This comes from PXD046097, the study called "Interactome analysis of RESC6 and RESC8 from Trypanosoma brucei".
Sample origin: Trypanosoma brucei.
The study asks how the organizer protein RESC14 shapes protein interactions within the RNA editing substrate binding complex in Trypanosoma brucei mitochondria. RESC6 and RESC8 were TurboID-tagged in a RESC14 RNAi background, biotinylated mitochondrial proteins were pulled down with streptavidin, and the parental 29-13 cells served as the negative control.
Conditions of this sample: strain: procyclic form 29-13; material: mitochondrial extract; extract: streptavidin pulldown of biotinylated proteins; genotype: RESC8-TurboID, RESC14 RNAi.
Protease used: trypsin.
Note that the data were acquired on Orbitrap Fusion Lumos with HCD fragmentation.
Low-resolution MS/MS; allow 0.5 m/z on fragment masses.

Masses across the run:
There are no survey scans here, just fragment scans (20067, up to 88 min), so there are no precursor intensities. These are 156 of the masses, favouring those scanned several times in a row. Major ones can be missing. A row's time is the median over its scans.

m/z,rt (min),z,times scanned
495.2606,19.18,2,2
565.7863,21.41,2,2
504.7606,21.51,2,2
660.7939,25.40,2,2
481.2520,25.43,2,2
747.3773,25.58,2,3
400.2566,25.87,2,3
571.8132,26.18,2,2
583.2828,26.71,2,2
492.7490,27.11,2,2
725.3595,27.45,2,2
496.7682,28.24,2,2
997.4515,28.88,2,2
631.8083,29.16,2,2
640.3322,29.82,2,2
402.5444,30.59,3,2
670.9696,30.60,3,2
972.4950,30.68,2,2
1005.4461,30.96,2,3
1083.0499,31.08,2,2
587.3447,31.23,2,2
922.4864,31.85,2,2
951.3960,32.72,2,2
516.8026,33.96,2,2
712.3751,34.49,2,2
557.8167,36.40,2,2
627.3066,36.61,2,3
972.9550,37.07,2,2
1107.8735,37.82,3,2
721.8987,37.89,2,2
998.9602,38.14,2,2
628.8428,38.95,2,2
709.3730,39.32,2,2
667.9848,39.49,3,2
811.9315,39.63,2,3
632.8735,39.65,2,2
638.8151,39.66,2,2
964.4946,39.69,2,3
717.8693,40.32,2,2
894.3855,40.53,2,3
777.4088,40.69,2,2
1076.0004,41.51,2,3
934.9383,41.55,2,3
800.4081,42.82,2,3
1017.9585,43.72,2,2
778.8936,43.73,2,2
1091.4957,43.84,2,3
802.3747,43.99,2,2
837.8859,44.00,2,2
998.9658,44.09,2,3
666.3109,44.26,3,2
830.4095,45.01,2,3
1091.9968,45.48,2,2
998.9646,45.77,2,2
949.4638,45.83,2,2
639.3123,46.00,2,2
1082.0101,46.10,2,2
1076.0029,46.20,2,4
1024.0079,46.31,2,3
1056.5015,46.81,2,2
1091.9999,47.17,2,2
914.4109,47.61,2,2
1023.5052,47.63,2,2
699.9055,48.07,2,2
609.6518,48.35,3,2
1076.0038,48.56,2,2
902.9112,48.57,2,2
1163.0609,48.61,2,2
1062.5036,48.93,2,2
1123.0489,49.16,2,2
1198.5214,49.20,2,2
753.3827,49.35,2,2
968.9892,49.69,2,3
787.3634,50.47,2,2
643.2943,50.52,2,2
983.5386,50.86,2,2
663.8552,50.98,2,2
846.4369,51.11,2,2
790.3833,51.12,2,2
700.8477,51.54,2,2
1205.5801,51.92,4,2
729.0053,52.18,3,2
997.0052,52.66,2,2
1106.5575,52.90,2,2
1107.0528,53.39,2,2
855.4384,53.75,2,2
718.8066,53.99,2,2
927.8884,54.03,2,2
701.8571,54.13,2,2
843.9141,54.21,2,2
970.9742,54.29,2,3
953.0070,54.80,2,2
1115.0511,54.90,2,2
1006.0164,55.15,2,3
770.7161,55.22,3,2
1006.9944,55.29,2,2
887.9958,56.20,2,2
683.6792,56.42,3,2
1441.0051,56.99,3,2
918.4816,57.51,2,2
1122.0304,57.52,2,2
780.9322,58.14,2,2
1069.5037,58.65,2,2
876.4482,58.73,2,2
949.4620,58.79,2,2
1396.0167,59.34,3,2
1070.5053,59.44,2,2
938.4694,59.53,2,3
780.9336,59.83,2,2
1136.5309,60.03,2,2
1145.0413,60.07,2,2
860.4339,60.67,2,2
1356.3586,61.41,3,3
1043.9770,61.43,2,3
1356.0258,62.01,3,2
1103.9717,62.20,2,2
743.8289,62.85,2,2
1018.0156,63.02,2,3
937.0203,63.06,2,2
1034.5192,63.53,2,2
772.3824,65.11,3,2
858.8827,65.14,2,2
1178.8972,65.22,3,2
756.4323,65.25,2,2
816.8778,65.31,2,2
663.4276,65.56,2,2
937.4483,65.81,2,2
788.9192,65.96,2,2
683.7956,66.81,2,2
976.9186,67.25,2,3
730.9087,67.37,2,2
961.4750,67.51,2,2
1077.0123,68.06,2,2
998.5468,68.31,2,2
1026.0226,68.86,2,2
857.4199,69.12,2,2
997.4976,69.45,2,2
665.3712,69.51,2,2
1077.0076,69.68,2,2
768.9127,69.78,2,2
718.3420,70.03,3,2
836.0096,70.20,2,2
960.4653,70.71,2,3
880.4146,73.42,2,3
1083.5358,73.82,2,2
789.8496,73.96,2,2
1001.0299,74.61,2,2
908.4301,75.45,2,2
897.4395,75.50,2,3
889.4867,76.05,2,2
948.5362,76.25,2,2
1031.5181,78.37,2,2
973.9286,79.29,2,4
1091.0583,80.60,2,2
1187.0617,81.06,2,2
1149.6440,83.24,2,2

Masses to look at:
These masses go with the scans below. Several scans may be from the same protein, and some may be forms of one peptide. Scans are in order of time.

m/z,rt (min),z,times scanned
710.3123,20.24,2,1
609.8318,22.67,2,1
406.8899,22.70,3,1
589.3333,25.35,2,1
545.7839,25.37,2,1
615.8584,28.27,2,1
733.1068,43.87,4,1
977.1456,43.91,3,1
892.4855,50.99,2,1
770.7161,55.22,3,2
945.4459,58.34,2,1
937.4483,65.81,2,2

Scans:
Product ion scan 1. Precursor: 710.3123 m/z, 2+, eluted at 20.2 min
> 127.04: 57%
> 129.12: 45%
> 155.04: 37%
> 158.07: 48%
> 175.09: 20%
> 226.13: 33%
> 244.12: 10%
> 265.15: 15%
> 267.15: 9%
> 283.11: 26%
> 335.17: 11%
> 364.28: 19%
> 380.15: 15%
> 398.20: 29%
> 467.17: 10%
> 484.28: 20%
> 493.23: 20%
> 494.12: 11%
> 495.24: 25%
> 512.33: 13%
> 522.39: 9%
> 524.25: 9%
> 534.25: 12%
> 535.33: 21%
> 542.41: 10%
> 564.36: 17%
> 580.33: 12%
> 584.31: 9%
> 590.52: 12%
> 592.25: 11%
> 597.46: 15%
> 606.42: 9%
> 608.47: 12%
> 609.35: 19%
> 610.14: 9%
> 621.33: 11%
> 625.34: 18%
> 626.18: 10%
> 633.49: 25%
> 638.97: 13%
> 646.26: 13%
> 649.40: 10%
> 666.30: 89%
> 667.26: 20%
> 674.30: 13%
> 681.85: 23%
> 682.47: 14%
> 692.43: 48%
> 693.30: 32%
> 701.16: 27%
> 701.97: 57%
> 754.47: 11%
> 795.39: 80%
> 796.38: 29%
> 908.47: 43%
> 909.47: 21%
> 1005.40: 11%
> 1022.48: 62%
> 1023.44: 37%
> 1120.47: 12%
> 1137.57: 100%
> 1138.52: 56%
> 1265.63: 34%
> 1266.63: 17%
Shortlist:
* GPKDNLEGNC[Carbamidomethyl]C[Carbamidomethyl]R: 99%
From: Flagellum targeting protein kharon1 (Tb10.6k15.1500, Q38A80)
Labelled peaks: 175.09 is y1 +R | 335.17 is y2 +C[Carbamidomethyl] | 609.35 is y4 +NC[Carbamidomethyl] | 666.30 is y5 +G | 795.39 is y6 +E | 908.47 is y7 +L | 1022.48 is y8 +N | 1137.57 is y9 +D | 1265.63 is y10 +K | 633.49 is y10++ | 681.85 is y11++ +P | 155.04 is b2 +GP | 283.11 is b3 +K | 512.33 is b5 +DN | 625.34 is b6 +L | 754.47 is b7 +E | 592.25 is y4-NH3 | 1005.40 is y8-NH3 | 1120.47 is y9-NH3 | 265.15 is b3-H2O | 127.04 is a2 | 484.28 is a5 | 398.20 is b4 or y6++ | 495.24 is y3 or b5-NH3 | 626.18 is b6 iso1 | 667.26 is y5 iso1 | 796.38 is y6 iso1 | 909.47 is y7 iso1 | 1023.44 is y8 iso1 | 1138.52 is y9 iso1 | 1266.63 is y10 iso1

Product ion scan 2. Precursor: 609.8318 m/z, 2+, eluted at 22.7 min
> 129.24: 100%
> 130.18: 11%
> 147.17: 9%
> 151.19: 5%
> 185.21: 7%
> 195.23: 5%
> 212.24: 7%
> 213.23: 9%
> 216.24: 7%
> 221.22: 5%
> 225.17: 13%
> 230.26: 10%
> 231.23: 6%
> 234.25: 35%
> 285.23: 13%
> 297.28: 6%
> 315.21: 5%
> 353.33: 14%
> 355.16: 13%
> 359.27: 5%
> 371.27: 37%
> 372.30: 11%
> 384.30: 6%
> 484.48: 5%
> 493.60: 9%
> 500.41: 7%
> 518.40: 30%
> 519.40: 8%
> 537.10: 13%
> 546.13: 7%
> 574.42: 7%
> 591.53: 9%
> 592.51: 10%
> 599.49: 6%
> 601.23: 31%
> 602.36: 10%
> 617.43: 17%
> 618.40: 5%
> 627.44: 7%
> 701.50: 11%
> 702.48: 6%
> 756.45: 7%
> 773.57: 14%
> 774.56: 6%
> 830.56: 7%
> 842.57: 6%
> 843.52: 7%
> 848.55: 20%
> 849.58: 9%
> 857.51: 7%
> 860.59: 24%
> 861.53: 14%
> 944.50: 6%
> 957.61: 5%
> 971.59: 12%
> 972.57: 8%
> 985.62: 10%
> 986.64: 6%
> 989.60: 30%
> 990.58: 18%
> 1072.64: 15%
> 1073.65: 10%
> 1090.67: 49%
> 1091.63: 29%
Shortlist:
* KTESGVVFHSK: 99%
From: Flagellum targeting protein kharon1 (Tb10.6k15.1500, Q38A80)
Labelled peaks: 147.17 is y1 +K | 234.25 is y2 +S | 371.27 is y3 +H | 518.40 is y4 +F | 617.43 is y5 +V | 773.57 is y7 +GV | 860.59 is y8 +S | 989.60 is y9 +E | 1090.67 is y10 +T | 230.26 is b2 +KT | 359.27 is b3 +E | 701.50 is b7 | 848.55 is b8 +F | 985.62 is b9 +H | 1072.64 is b10 +S | 129.24 is y1-H2O | 216.24 is y2-H2O | 353.33 is y3-H2O | 500.41 is y4-H2O | 599.49 is y5-H2O | 756.45 is y7-NH3 | 842.57 is y8-H2O | 843.52 is y8-NH3 | 971.59 is y9-H2O | 212.24 is b2-H2O | 213.23 is b2-NH3 | 830.56 is b8-H2O | 574.42 is a6 | 957.61 is a9 | 537.10 is b10++ or y10-H2O++ | 601.23 is precursor-H2O++ | 372.30 is y3 iso1 | 519.40 is y4 iso1 | 618.40 is y5 iso1 | 702.48 is b7 iso1 | 774.56 is y7 iso1 | 849.58 is b8 iso1 | 861.53 is y8 iso1 | 986.64 is b9 iso1 | 990.58 is y9 iso1 | 1091.63 is y10 iso1

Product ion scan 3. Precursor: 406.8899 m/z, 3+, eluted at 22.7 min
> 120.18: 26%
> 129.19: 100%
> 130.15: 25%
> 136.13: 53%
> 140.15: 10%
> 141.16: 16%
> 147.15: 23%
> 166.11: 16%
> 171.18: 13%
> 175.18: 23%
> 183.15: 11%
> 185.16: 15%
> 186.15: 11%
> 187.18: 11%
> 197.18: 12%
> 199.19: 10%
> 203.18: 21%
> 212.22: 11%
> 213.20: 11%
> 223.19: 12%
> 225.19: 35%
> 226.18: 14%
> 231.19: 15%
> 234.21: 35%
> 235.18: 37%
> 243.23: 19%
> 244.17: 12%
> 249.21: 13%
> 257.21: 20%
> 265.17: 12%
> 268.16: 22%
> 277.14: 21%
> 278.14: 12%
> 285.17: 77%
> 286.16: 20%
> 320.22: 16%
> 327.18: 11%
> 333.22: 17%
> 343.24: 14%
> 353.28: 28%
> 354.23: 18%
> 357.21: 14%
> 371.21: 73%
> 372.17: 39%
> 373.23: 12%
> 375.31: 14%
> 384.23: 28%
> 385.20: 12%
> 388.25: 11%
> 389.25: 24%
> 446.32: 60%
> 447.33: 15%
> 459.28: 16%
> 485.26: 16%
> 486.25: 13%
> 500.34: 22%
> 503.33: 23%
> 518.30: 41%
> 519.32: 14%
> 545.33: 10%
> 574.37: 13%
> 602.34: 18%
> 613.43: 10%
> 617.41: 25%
Same neutral mass as scan 2, at another charge and at about the same time. Shared peaks include scan 2's y1, y2, y3, y4 and y5.
Shortlist:
* KTESGVVFHSK: 99%
From: Flagellum targeting protein kharon1 (Tb10.6k15.1500, Q38A80)
Labelled peaks: 147.15 is y1 +K | 234.21 is y2 +S | 371.21 is y3 +H | 518.30 is y4 +F | 617.41 is y5 +V | 446.32 is b4 | 503.33 is b5 +G | 602.34 is b6 +V | 129.19 is y1-H2O | 353.28 is y3-H2O | 500.34 is y4-H2O | 212.22 is b2-H2O | 120.18 is imm(F) | 447.33 is b4 iso1 | 519.32 is y4 iso1

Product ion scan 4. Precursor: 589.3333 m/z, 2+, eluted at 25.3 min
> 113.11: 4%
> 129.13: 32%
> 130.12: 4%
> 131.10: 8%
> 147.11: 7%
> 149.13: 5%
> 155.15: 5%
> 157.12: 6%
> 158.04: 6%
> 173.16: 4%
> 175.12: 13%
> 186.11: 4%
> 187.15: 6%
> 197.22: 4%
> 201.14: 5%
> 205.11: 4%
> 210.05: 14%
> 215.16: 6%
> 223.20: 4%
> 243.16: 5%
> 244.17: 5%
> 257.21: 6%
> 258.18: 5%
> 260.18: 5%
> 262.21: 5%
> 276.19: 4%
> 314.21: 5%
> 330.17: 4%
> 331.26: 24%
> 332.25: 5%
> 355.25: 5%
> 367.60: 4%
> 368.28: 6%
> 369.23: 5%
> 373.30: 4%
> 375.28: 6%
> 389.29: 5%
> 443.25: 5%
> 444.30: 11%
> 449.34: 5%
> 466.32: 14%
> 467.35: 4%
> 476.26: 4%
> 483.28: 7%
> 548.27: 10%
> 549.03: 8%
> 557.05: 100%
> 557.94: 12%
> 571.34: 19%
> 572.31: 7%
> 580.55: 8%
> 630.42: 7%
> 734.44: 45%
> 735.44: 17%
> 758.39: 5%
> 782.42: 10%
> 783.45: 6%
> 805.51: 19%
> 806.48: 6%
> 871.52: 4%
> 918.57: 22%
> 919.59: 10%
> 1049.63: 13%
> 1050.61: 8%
Shortlist:
* KMLAPGNPPPR: 99%
From: Flagellum targeting protein kharon1 (Tb10.6k15.1500, Q38A80)
Labelled peaks: 175.12 is y1 +R | 369.23 is y3 +PP | 466.32 is y4 +P | 734.44 is y7 +PGN | 805.51 is y8 +A | 918.57 is y9 +L | 1049.63 is y10 +M | 260.18 is b2 +KM | 373.30 is b3 +L | 444.30 is b4 +A | 157.12 is y1-H2O | 449.34 is y4-NH3 | 243.16 is b2-NH3 | 355.25 is b3-H2O | 580.55 is precursor-H2O++ | 467.35 is y4 iso1 | 735.44 is y7 iso1 | 806.48 is y8 iso1 | 919.59 is y9 iso1 | 1050.61 is y10 iso1

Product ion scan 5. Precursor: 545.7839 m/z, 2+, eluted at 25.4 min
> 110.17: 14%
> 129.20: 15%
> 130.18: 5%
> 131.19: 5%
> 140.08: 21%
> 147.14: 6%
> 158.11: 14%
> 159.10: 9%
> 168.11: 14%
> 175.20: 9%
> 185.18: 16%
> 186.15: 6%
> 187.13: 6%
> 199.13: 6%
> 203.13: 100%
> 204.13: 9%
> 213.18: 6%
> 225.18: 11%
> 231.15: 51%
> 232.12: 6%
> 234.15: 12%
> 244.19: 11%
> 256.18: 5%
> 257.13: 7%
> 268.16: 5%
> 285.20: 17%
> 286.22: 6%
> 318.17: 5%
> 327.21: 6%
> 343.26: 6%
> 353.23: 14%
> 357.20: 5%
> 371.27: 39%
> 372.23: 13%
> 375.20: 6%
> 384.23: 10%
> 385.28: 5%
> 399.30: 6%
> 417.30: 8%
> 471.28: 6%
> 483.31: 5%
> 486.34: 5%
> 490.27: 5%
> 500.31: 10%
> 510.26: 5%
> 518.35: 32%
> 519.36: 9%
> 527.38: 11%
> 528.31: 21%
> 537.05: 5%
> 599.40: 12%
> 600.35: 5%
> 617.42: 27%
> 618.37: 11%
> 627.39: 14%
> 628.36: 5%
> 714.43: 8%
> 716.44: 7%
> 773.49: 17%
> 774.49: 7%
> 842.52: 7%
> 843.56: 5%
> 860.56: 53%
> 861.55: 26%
Relative to scan 3, the neutral mass is about 128.09 Da lighter. Recurring here: scan 3's y1, y2, y3, y4 and y5. Shifted by that mass: scan 3's b4 to 318.17 (b3 here), b5 to 375.20 (b4 here).
Shortlist:
* TESGVVFHSK: 99%
From: Flagellum targeting protein kharon1 (Tb10.6k15.1500, Q38A80)
Labelled peaks: 147.14 is y1 +K | 234.15 is y2 +S | 371.27 is y3 +H | 518.35 is y4 +F | 617.42 is y5 +V | 716.44 is y6 +V | 773.49 is y7 +G | 860.56 is y8 +S | 231.15 is b2 +TE | 318.17 is b3 +S | 375.20 is b4 +G | 129.20 is y1-H2O | 353.23 is y3-H2O | 500.31 is y4-H2O | 599.40 is y5-H2O | 842.52 is y8-H2O | 213.18 is b2-H2O | 357.20 is b4-H2O | 203.13 is a2 | 110.17 is imm(H) | 372.23 is y3 iso1 | 519.36 is y4 iso1 | 618.37 is y5 iso1 | 774.49 is y7 iso1 | 861.55 is y8 iso1

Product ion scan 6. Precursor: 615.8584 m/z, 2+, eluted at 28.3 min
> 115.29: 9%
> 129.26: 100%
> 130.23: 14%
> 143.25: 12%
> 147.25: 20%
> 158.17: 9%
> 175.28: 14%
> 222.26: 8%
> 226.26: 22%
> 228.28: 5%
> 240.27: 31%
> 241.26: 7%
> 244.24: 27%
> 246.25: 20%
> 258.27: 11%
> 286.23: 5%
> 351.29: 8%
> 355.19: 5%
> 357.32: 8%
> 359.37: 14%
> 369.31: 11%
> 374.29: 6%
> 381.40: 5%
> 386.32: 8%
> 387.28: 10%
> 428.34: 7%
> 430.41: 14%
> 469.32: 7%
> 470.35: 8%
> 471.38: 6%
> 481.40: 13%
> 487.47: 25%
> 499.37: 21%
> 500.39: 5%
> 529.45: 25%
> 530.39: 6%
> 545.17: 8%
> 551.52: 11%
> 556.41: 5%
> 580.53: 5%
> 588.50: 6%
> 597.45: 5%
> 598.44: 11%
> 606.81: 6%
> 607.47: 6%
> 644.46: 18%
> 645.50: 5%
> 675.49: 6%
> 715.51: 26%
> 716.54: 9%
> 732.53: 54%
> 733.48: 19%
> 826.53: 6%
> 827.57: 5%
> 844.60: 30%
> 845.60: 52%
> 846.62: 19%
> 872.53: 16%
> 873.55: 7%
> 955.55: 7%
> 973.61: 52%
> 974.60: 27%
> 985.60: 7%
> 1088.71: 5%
Shortlist:
* QKELQSLKEK: 98%
From: Variant surface glycoprotein (VSG), putative (Tb09.354.0090, Q38G46)
Labelled peaks: 147.25 is y1 +K | 732.53 is y6 | 845.60 is y7 +L | 974.60 is y8 +E | 499.37 is b4 | 955.55 is b8 | 129.26 is y1-H2O | 258.27 is y2-H2O | 387.28 is y3-NH3 | 715.51 is y6-NH3 | 240.27 is b2-NH3 | 369.31 is b3-NH3 | 481.40 is b4-H2O | 716.54 is y6-NH3 iso1 | 733.48 is y6 iso1 | 846.62 is y7 iso1

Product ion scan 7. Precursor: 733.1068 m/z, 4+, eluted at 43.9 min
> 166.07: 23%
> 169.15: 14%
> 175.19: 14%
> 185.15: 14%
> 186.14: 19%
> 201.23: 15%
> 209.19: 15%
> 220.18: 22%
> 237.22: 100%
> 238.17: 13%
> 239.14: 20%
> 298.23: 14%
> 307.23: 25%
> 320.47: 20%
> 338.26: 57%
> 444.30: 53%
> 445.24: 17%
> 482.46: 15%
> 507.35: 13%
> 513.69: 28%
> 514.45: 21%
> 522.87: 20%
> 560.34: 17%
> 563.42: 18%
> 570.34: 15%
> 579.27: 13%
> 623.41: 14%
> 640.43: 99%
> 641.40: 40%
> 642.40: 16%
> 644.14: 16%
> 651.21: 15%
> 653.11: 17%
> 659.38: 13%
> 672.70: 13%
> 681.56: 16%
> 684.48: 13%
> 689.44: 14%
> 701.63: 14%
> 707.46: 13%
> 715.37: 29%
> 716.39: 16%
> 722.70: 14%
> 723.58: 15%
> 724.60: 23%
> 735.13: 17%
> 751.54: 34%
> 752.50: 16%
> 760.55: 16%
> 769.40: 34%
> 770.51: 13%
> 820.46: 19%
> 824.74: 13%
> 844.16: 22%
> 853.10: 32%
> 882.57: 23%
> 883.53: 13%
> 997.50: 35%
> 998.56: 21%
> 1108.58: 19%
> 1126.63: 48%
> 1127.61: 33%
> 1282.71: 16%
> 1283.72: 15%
Shortlist:
* VHTPANATHDIFGTGQGVEDIEPVHC[Carbamidomethyl]K: 99%
From: Flagellum targeting protein kharon1 (Tb10.6k15.1500, Q38A80)
Labelled peaks: 307.23 is y2 +C[Carbamidomethyl]K | 444.30 is y3 +H | 640.43 is y5 +PV | 769.40 is y6 +E | 882.57 is y7 +I | 997.50 is y8 +D | 1126.63 is y9 +E | 1282.71 is y11 +GV | 237.22 is b2 +VH | 338.26 is b3 +T | 522.87 is b10++ | 579.27 is b11++ +I | 653.11 is b12++ +F | 681.56 is b13++ +G | 760.55 is b15++ +TG | 824.74 is b16++ +Q | 853.10 is b17++ +G | 623.41 is y5-NH3 | 1108.58 is y9-H2O | 751.54 is b15-H2O++ | 844.16 is b17-H2O++ | 209.19 is a2 | 445.24 is y3 iso1 | 641.40 is y5 iso1 | 770.51 is y6 iso1 | 883.53 is y7 iso1 | 998.56 is y8 iso1 | 1127.61 is y9 iso1 | 1283.72 is y11 iso1

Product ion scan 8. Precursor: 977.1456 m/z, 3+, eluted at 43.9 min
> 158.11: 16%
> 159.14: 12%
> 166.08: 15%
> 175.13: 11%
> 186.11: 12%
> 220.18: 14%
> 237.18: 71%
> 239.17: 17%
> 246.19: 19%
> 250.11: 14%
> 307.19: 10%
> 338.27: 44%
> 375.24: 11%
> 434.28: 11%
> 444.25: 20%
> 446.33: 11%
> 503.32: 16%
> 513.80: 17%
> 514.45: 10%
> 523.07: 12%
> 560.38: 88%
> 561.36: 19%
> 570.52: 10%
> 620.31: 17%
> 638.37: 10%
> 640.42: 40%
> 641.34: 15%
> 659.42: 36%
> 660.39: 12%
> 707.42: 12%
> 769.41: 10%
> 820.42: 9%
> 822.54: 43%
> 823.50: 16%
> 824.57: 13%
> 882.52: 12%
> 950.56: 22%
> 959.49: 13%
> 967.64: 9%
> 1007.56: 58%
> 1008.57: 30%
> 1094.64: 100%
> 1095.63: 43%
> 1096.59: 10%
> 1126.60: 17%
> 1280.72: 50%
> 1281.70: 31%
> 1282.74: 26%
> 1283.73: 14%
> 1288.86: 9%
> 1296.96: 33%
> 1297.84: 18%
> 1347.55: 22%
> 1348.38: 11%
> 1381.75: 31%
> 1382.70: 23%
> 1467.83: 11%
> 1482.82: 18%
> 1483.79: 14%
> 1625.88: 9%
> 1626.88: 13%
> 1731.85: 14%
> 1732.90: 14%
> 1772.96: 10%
Same neutral mass as scan 7, in a different charge state and at about the same time. Shared peaks include scan 7's b3, b10++, y2, y3, y5, y6, y7 and y9.
Shortlist:
* VHTPANATHDIFGTGQGVEDIEPVHC[Carbamidomethyl]K: 90%
From: Flagellum targeting protein kharon1 (Tb10.6k15.1500, Q38A80)
Labelled peaks: 307.19 is y2 +C[Carbamidomethyl]K | 444.25 is y3 +H | 640.42 is y5 +PV | 769.41 is y6 +E | 882.52 is y7 +I | 1126.60 is y9 +ED | 1467.83 is y13 | 1625.88 is y15 +GT | 1772.96 is y16 +F | 1296.96 is y24++ | 1347.55 is y25++ +T | 237.18 is b2 +VH | 338.27 is b3 +T | 620.31 is b6 +PAN | 523.07 is b10++ | 641.34 is y5 iso1

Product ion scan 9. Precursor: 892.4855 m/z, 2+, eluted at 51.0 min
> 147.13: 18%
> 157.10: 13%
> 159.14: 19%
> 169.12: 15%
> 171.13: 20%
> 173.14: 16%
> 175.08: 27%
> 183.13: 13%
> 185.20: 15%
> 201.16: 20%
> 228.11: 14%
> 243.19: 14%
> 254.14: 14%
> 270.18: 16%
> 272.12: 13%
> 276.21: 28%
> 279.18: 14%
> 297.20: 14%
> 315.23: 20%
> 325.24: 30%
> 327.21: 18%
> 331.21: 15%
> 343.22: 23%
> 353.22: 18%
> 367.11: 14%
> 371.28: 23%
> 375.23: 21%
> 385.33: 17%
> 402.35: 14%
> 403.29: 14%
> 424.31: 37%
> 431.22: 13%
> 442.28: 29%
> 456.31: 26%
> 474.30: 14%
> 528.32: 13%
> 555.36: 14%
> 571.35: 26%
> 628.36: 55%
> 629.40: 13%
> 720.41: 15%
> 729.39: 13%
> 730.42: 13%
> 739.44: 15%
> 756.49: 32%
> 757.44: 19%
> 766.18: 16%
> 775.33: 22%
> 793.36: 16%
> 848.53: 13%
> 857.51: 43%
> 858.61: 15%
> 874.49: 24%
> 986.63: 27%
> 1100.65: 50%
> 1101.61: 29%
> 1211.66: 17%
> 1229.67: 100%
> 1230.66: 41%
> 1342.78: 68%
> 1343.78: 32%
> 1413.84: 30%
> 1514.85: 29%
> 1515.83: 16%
Shortlist:
* GLVTAIENETQGPVVTR: 99%
From: Flagellum targeting protein kharon1 (Tb10.6k15.1500, Q38A80)
Labelled peaks: 175.08 is y1 +R | 276.21 is y2 +T | 375.23 is y3 +V | 474.30 is y4 +V | 571.35 is y5 +P | 628.36 is y6 +G | 756.49 is y7 +Q | 857.51 is y8 +T | 986.63 is y9 +E | 1100.65 is y10 +N | 1229.67 is y11 +E | 1342.78 is y12 +I | 1413.84 is y13 +A | 1514.85 is y14 +T | 171.13 is b2 +GL | 270.18 is b3 +V | 371.28 is b4 +T | 442.28 is b5 +A | 555.36 is b6 +I | 157.10 is y1-H2O | 456.31 is y4-H2O | 739.44 is y7-NH3 | 1211.66 is y11-H2O | 353.22 is b4-H2O | 424.31 is b5-H2O | 343.22 is a4 | 629.40 is y6 iso1 | 757.44 is y7 iso1 | 858.61 is y8 iso1 | 1101.61 is y10 iso1 | 1230.66 is y11 iso1 | 1343.78 is y12 iso1 | 1515.83 is y14 iso1

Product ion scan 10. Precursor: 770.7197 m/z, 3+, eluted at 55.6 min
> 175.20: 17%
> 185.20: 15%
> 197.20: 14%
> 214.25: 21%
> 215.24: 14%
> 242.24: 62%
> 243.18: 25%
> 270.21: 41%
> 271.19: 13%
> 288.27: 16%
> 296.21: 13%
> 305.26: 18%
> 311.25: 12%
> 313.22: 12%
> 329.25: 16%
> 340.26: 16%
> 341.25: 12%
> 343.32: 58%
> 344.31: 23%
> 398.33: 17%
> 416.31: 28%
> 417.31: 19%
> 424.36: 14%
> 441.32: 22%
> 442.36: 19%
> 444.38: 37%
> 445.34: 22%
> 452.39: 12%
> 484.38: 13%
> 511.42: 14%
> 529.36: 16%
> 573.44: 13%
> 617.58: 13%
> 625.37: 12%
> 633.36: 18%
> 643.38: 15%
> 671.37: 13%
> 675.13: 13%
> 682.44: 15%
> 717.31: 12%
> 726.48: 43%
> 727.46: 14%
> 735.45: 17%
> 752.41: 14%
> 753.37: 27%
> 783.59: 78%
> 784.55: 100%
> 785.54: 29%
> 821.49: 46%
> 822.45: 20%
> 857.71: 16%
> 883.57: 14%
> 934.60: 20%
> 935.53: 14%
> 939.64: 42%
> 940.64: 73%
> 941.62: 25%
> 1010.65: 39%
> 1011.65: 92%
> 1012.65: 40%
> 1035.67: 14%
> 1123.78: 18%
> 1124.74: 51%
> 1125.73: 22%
Shortlist:
* GAIAGNIHDYLNHLGAFEGNAR: 90%
From: Uncharacterized protein (Tb09.160.2370, Q38FF6)
Labelled peaks: 175.20 is y1 +R | 417.31 is y4 +GNA | 821.49 is y8 | 934.60 is y9 +L | 857.71 is y15++ | 242.24 is b3 +GAI | 313.22 is b4 +A | 484.38 is b6 +GN | 343.32 is y3-NH3 | 529.36 is y5-NH3 | 214.25 is a3 | 822.45 is y8 iso1 | 935.53 is y9 iso1

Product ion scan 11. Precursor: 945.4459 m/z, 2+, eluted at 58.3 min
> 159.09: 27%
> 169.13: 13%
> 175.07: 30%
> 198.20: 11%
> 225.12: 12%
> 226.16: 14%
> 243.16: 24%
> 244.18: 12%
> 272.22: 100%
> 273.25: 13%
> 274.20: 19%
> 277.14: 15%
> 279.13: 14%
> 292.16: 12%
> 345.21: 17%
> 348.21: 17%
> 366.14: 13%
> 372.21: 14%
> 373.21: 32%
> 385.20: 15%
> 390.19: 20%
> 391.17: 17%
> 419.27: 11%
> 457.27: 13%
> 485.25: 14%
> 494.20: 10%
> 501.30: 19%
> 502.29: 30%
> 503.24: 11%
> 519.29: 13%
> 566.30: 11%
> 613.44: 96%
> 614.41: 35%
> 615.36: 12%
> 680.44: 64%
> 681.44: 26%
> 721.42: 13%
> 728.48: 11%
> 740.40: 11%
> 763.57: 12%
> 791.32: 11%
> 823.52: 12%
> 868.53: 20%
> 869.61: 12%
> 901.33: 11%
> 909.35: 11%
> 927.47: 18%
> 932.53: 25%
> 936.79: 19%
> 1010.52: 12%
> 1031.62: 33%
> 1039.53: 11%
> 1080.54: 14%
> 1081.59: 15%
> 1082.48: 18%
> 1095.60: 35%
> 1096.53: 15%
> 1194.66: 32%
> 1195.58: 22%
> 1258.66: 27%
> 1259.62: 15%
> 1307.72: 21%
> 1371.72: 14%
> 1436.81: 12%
Shortlist:
* QNFELYYGM[Oxidation]DPLEVR: 99%
From: Rhomboid-like protein (Tb09.211.0220, Q38ED9)
Labelled peaks: 175.07 is y1 +R | 274.20 is y2 +V | 613.44 is y5 +PLE | 728.48 is y6 +D | 932.53 is y8 +GM[Oxidation] | 1095.60 is y9 +Y | 1258.66 is y10 +Y | 1371.72 is y11 +L | 243.16 is b2 +QN | 390.19 is b3 +F | 519.29 is b4 +E | 225.12 is b2-H2O | 226.16 is b2-NH3 | 372.21 is b3-H2O | 373.21 is b3-NH3 | 501.30 is b4-H2O | 502.29 is b4-NH3 | 503.24 is b4-NH3 iso1 | 614.41 is y5 iso1 | 1096.53 is y9 iso1 | 1259.62 is y10 iso1

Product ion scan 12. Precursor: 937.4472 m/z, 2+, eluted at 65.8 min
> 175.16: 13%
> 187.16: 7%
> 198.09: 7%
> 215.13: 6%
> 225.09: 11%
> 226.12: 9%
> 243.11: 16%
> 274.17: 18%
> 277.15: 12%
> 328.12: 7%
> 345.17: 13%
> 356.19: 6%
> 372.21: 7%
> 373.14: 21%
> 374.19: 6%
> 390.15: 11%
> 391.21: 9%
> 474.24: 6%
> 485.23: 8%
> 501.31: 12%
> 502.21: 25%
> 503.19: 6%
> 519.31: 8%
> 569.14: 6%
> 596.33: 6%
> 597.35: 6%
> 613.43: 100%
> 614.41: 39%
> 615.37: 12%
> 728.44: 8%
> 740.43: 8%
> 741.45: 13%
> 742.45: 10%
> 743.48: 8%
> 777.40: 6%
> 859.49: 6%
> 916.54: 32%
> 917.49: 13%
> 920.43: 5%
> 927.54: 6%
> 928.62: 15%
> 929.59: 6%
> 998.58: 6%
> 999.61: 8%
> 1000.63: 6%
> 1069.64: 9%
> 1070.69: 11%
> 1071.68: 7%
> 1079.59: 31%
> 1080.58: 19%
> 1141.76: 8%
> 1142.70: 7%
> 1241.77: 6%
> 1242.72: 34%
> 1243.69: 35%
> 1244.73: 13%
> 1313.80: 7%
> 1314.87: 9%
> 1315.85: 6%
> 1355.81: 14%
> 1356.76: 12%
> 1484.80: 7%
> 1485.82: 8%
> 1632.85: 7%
Against scan 11, the neutral mass is about 16.00 Da lighter. Recurring here: scan 11's b2, b3, b4, y1, y2, y5 and y6. Moved by the same mass: scan 11's y8 to 916.54, y9 to 1079.59, y10 to 1242.72, y11 to 1355.81.
Shortlist:
* QNFELYYGMDPLEVR: 99%
From: Rhomboid-like protein (Tb09.211.0220, Q38ED9)
Labelled peaks: 175.16 is y1 +R | 274.17 is y2 +V | 613.43 is y5 +PLE | 728.44 is y6 +D | 859.49 is y7 +M | 916.54 is y8 +G | 1079.59 is y9 +Y | 1242.72 is y10 +Y | 1355.81 is y11 +L | 1484.80 is y12 +E | 243.11 is b2 +QN | 390.15 is b3 +F | 519.31 is b4 +E | 596.33 is y5-NH3 | 225.09 is b2-H2O | 372.21 is b3-H2O | 373.14 is b3-NH3 | 501.31 is b4-H2O | 502.21 is b4-NH3 | 777.40 is b6-H2O | 998.58 is b8-NH3 | 1243.69 is b10-H2O | 215.13 is a2 | 928.62 is precursor-H2O++ | 374.19 is b3-NH3 iso1 | 503.19 is b4-NH3 iso1 | 614.41 is y5 iso1 | 917.49 is y8 iso1 | 1080.58 is y9 iso1 | 1244.73 is b10-H2O iso1 | 1356.76 is y11 iso1

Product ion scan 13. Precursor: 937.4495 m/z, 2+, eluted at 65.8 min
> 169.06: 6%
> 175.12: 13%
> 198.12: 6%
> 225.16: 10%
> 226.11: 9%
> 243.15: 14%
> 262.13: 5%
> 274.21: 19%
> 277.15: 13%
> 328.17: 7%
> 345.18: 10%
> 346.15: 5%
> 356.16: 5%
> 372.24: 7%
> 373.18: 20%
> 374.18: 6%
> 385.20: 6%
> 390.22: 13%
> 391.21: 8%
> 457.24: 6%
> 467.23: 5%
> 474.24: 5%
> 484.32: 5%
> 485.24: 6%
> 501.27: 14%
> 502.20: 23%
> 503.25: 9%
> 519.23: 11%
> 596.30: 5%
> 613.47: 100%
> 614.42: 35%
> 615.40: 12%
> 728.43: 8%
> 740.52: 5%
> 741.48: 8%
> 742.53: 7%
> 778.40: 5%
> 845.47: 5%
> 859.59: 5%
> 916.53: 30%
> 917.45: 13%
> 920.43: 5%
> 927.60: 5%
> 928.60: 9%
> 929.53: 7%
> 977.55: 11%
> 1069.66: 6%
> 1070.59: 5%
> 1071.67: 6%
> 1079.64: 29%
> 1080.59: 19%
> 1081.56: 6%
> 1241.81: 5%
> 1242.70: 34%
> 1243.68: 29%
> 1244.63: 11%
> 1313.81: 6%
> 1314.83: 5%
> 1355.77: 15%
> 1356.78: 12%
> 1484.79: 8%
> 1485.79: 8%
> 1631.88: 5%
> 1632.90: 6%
The same precursor as scan 12 and at about the same time. Shared peaks include scan 12's y5, y6, y7, y8, y9, y10, y11 and y12.
Shortlist:
* QNFELYYGMDPLEVR: 99%
From: Rhomboid-like protein (Tb09.211.0220, Q38ED9)
Labelled peaks: 175.12 is y1 +R | 274.21 is y2 +V | 613.47 is y5 +PLE | 728.43 is y6 +D | 859.59 is y7 +M | 916.53 is y8 +G | 1079.64 is y9 +Y | 1242.70 is y10 +Y | 1355.77 is y11 +L | 1484.79 is y12 +E | 1631.88 is y13 +F | 243.15 is b2 +QN | 390.22 is b3 +F | 519.23 is b4 +E | 385.20 is y3-H2O | 596.30 is y5-NH3 | 225.16 is b2-H2O | 372.24 is b3-H2O | 373.18 is b3-NH3 | 501.27 is b4-H2O | 502.20 is b4-NH3 | 778.40 is b6-NH3 | 928.60 is precursor-H2O++ | 374.18 is b3-NH3 iso1 | 503.25 is b4-NH3 iso1 | 614.42 is y5 iso1 | 917.45 is y8 iso1 | 1080.59 is y9 iso1 | 1243.68 is y10 iso1 | 1356.78 is y11 iso1 | 1485.79 is y12 iso1 | 1632.90 is y13 iso1

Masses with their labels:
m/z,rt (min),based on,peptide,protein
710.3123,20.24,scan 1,GPKDNLEGNC[Carbamidomethyl]C[Carbamidomethyl]R,Flagellum targeting protein kharon1 (Q38A80)
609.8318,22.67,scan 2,KTESGVVFHSK,Flagellum targeting protein kharon1 (Q38A80)
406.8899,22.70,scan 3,KTESGVVFHSK,Flagellum targeting protein kharon1 (Q38A80)
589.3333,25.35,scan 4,KMLAPGNPPPR,Flagellum targeting protein kharon1 (Q38A80)
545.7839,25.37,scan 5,TESGVVFHSK,Flagellum targeting protein kharon1 (Q38A80)
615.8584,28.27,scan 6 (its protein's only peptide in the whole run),QKELQSLKEK,"Variant surface glycoprotein (VSG), putative (Q38G46) (rests on one peptide)"
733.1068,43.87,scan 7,VHTPANATHDIFGTGQGVEDIEPVHC[Carbamidomethyl]K,Flagellum targeting protein kharon1 (Q38A80)
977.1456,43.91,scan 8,VHTPANATHDIFGTGQGVEDIEPVHC[Carbamidomethyl]K,Flagellum targeting protein kharon1 (Q38A80)
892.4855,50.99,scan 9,GLVTAIENETQGPVVTR,Flagellum targeting protein kharon1 (Q38A80)
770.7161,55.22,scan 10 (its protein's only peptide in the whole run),GAIAGNIHDYLNHLGAFEGNAR,Uncharacterized protein (Q38FF6) (rests on one peptide)
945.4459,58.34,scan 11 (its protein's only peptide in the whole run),QNFELYYGM[Oxidation]DPLEVR,Rhomboid-like protein (Q38ED9) (rests on one peptide)
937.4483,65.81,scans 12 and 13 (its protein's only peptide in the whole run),QNFELYYGMDPLEVR,Rhomboid-like protein (Q38ED9) (rests on one peptide)

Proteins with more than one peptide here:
- Scans 1, 2, 3, 4, 5, 7, 8 and 9: 6 peptides of Flagellum targeting protein kharon1 (Tb10.6k15.1500, Q38A80). These scans cover residues 57-73, 135-146, 156-166, 273-299 and 376-386 of its 411 residues.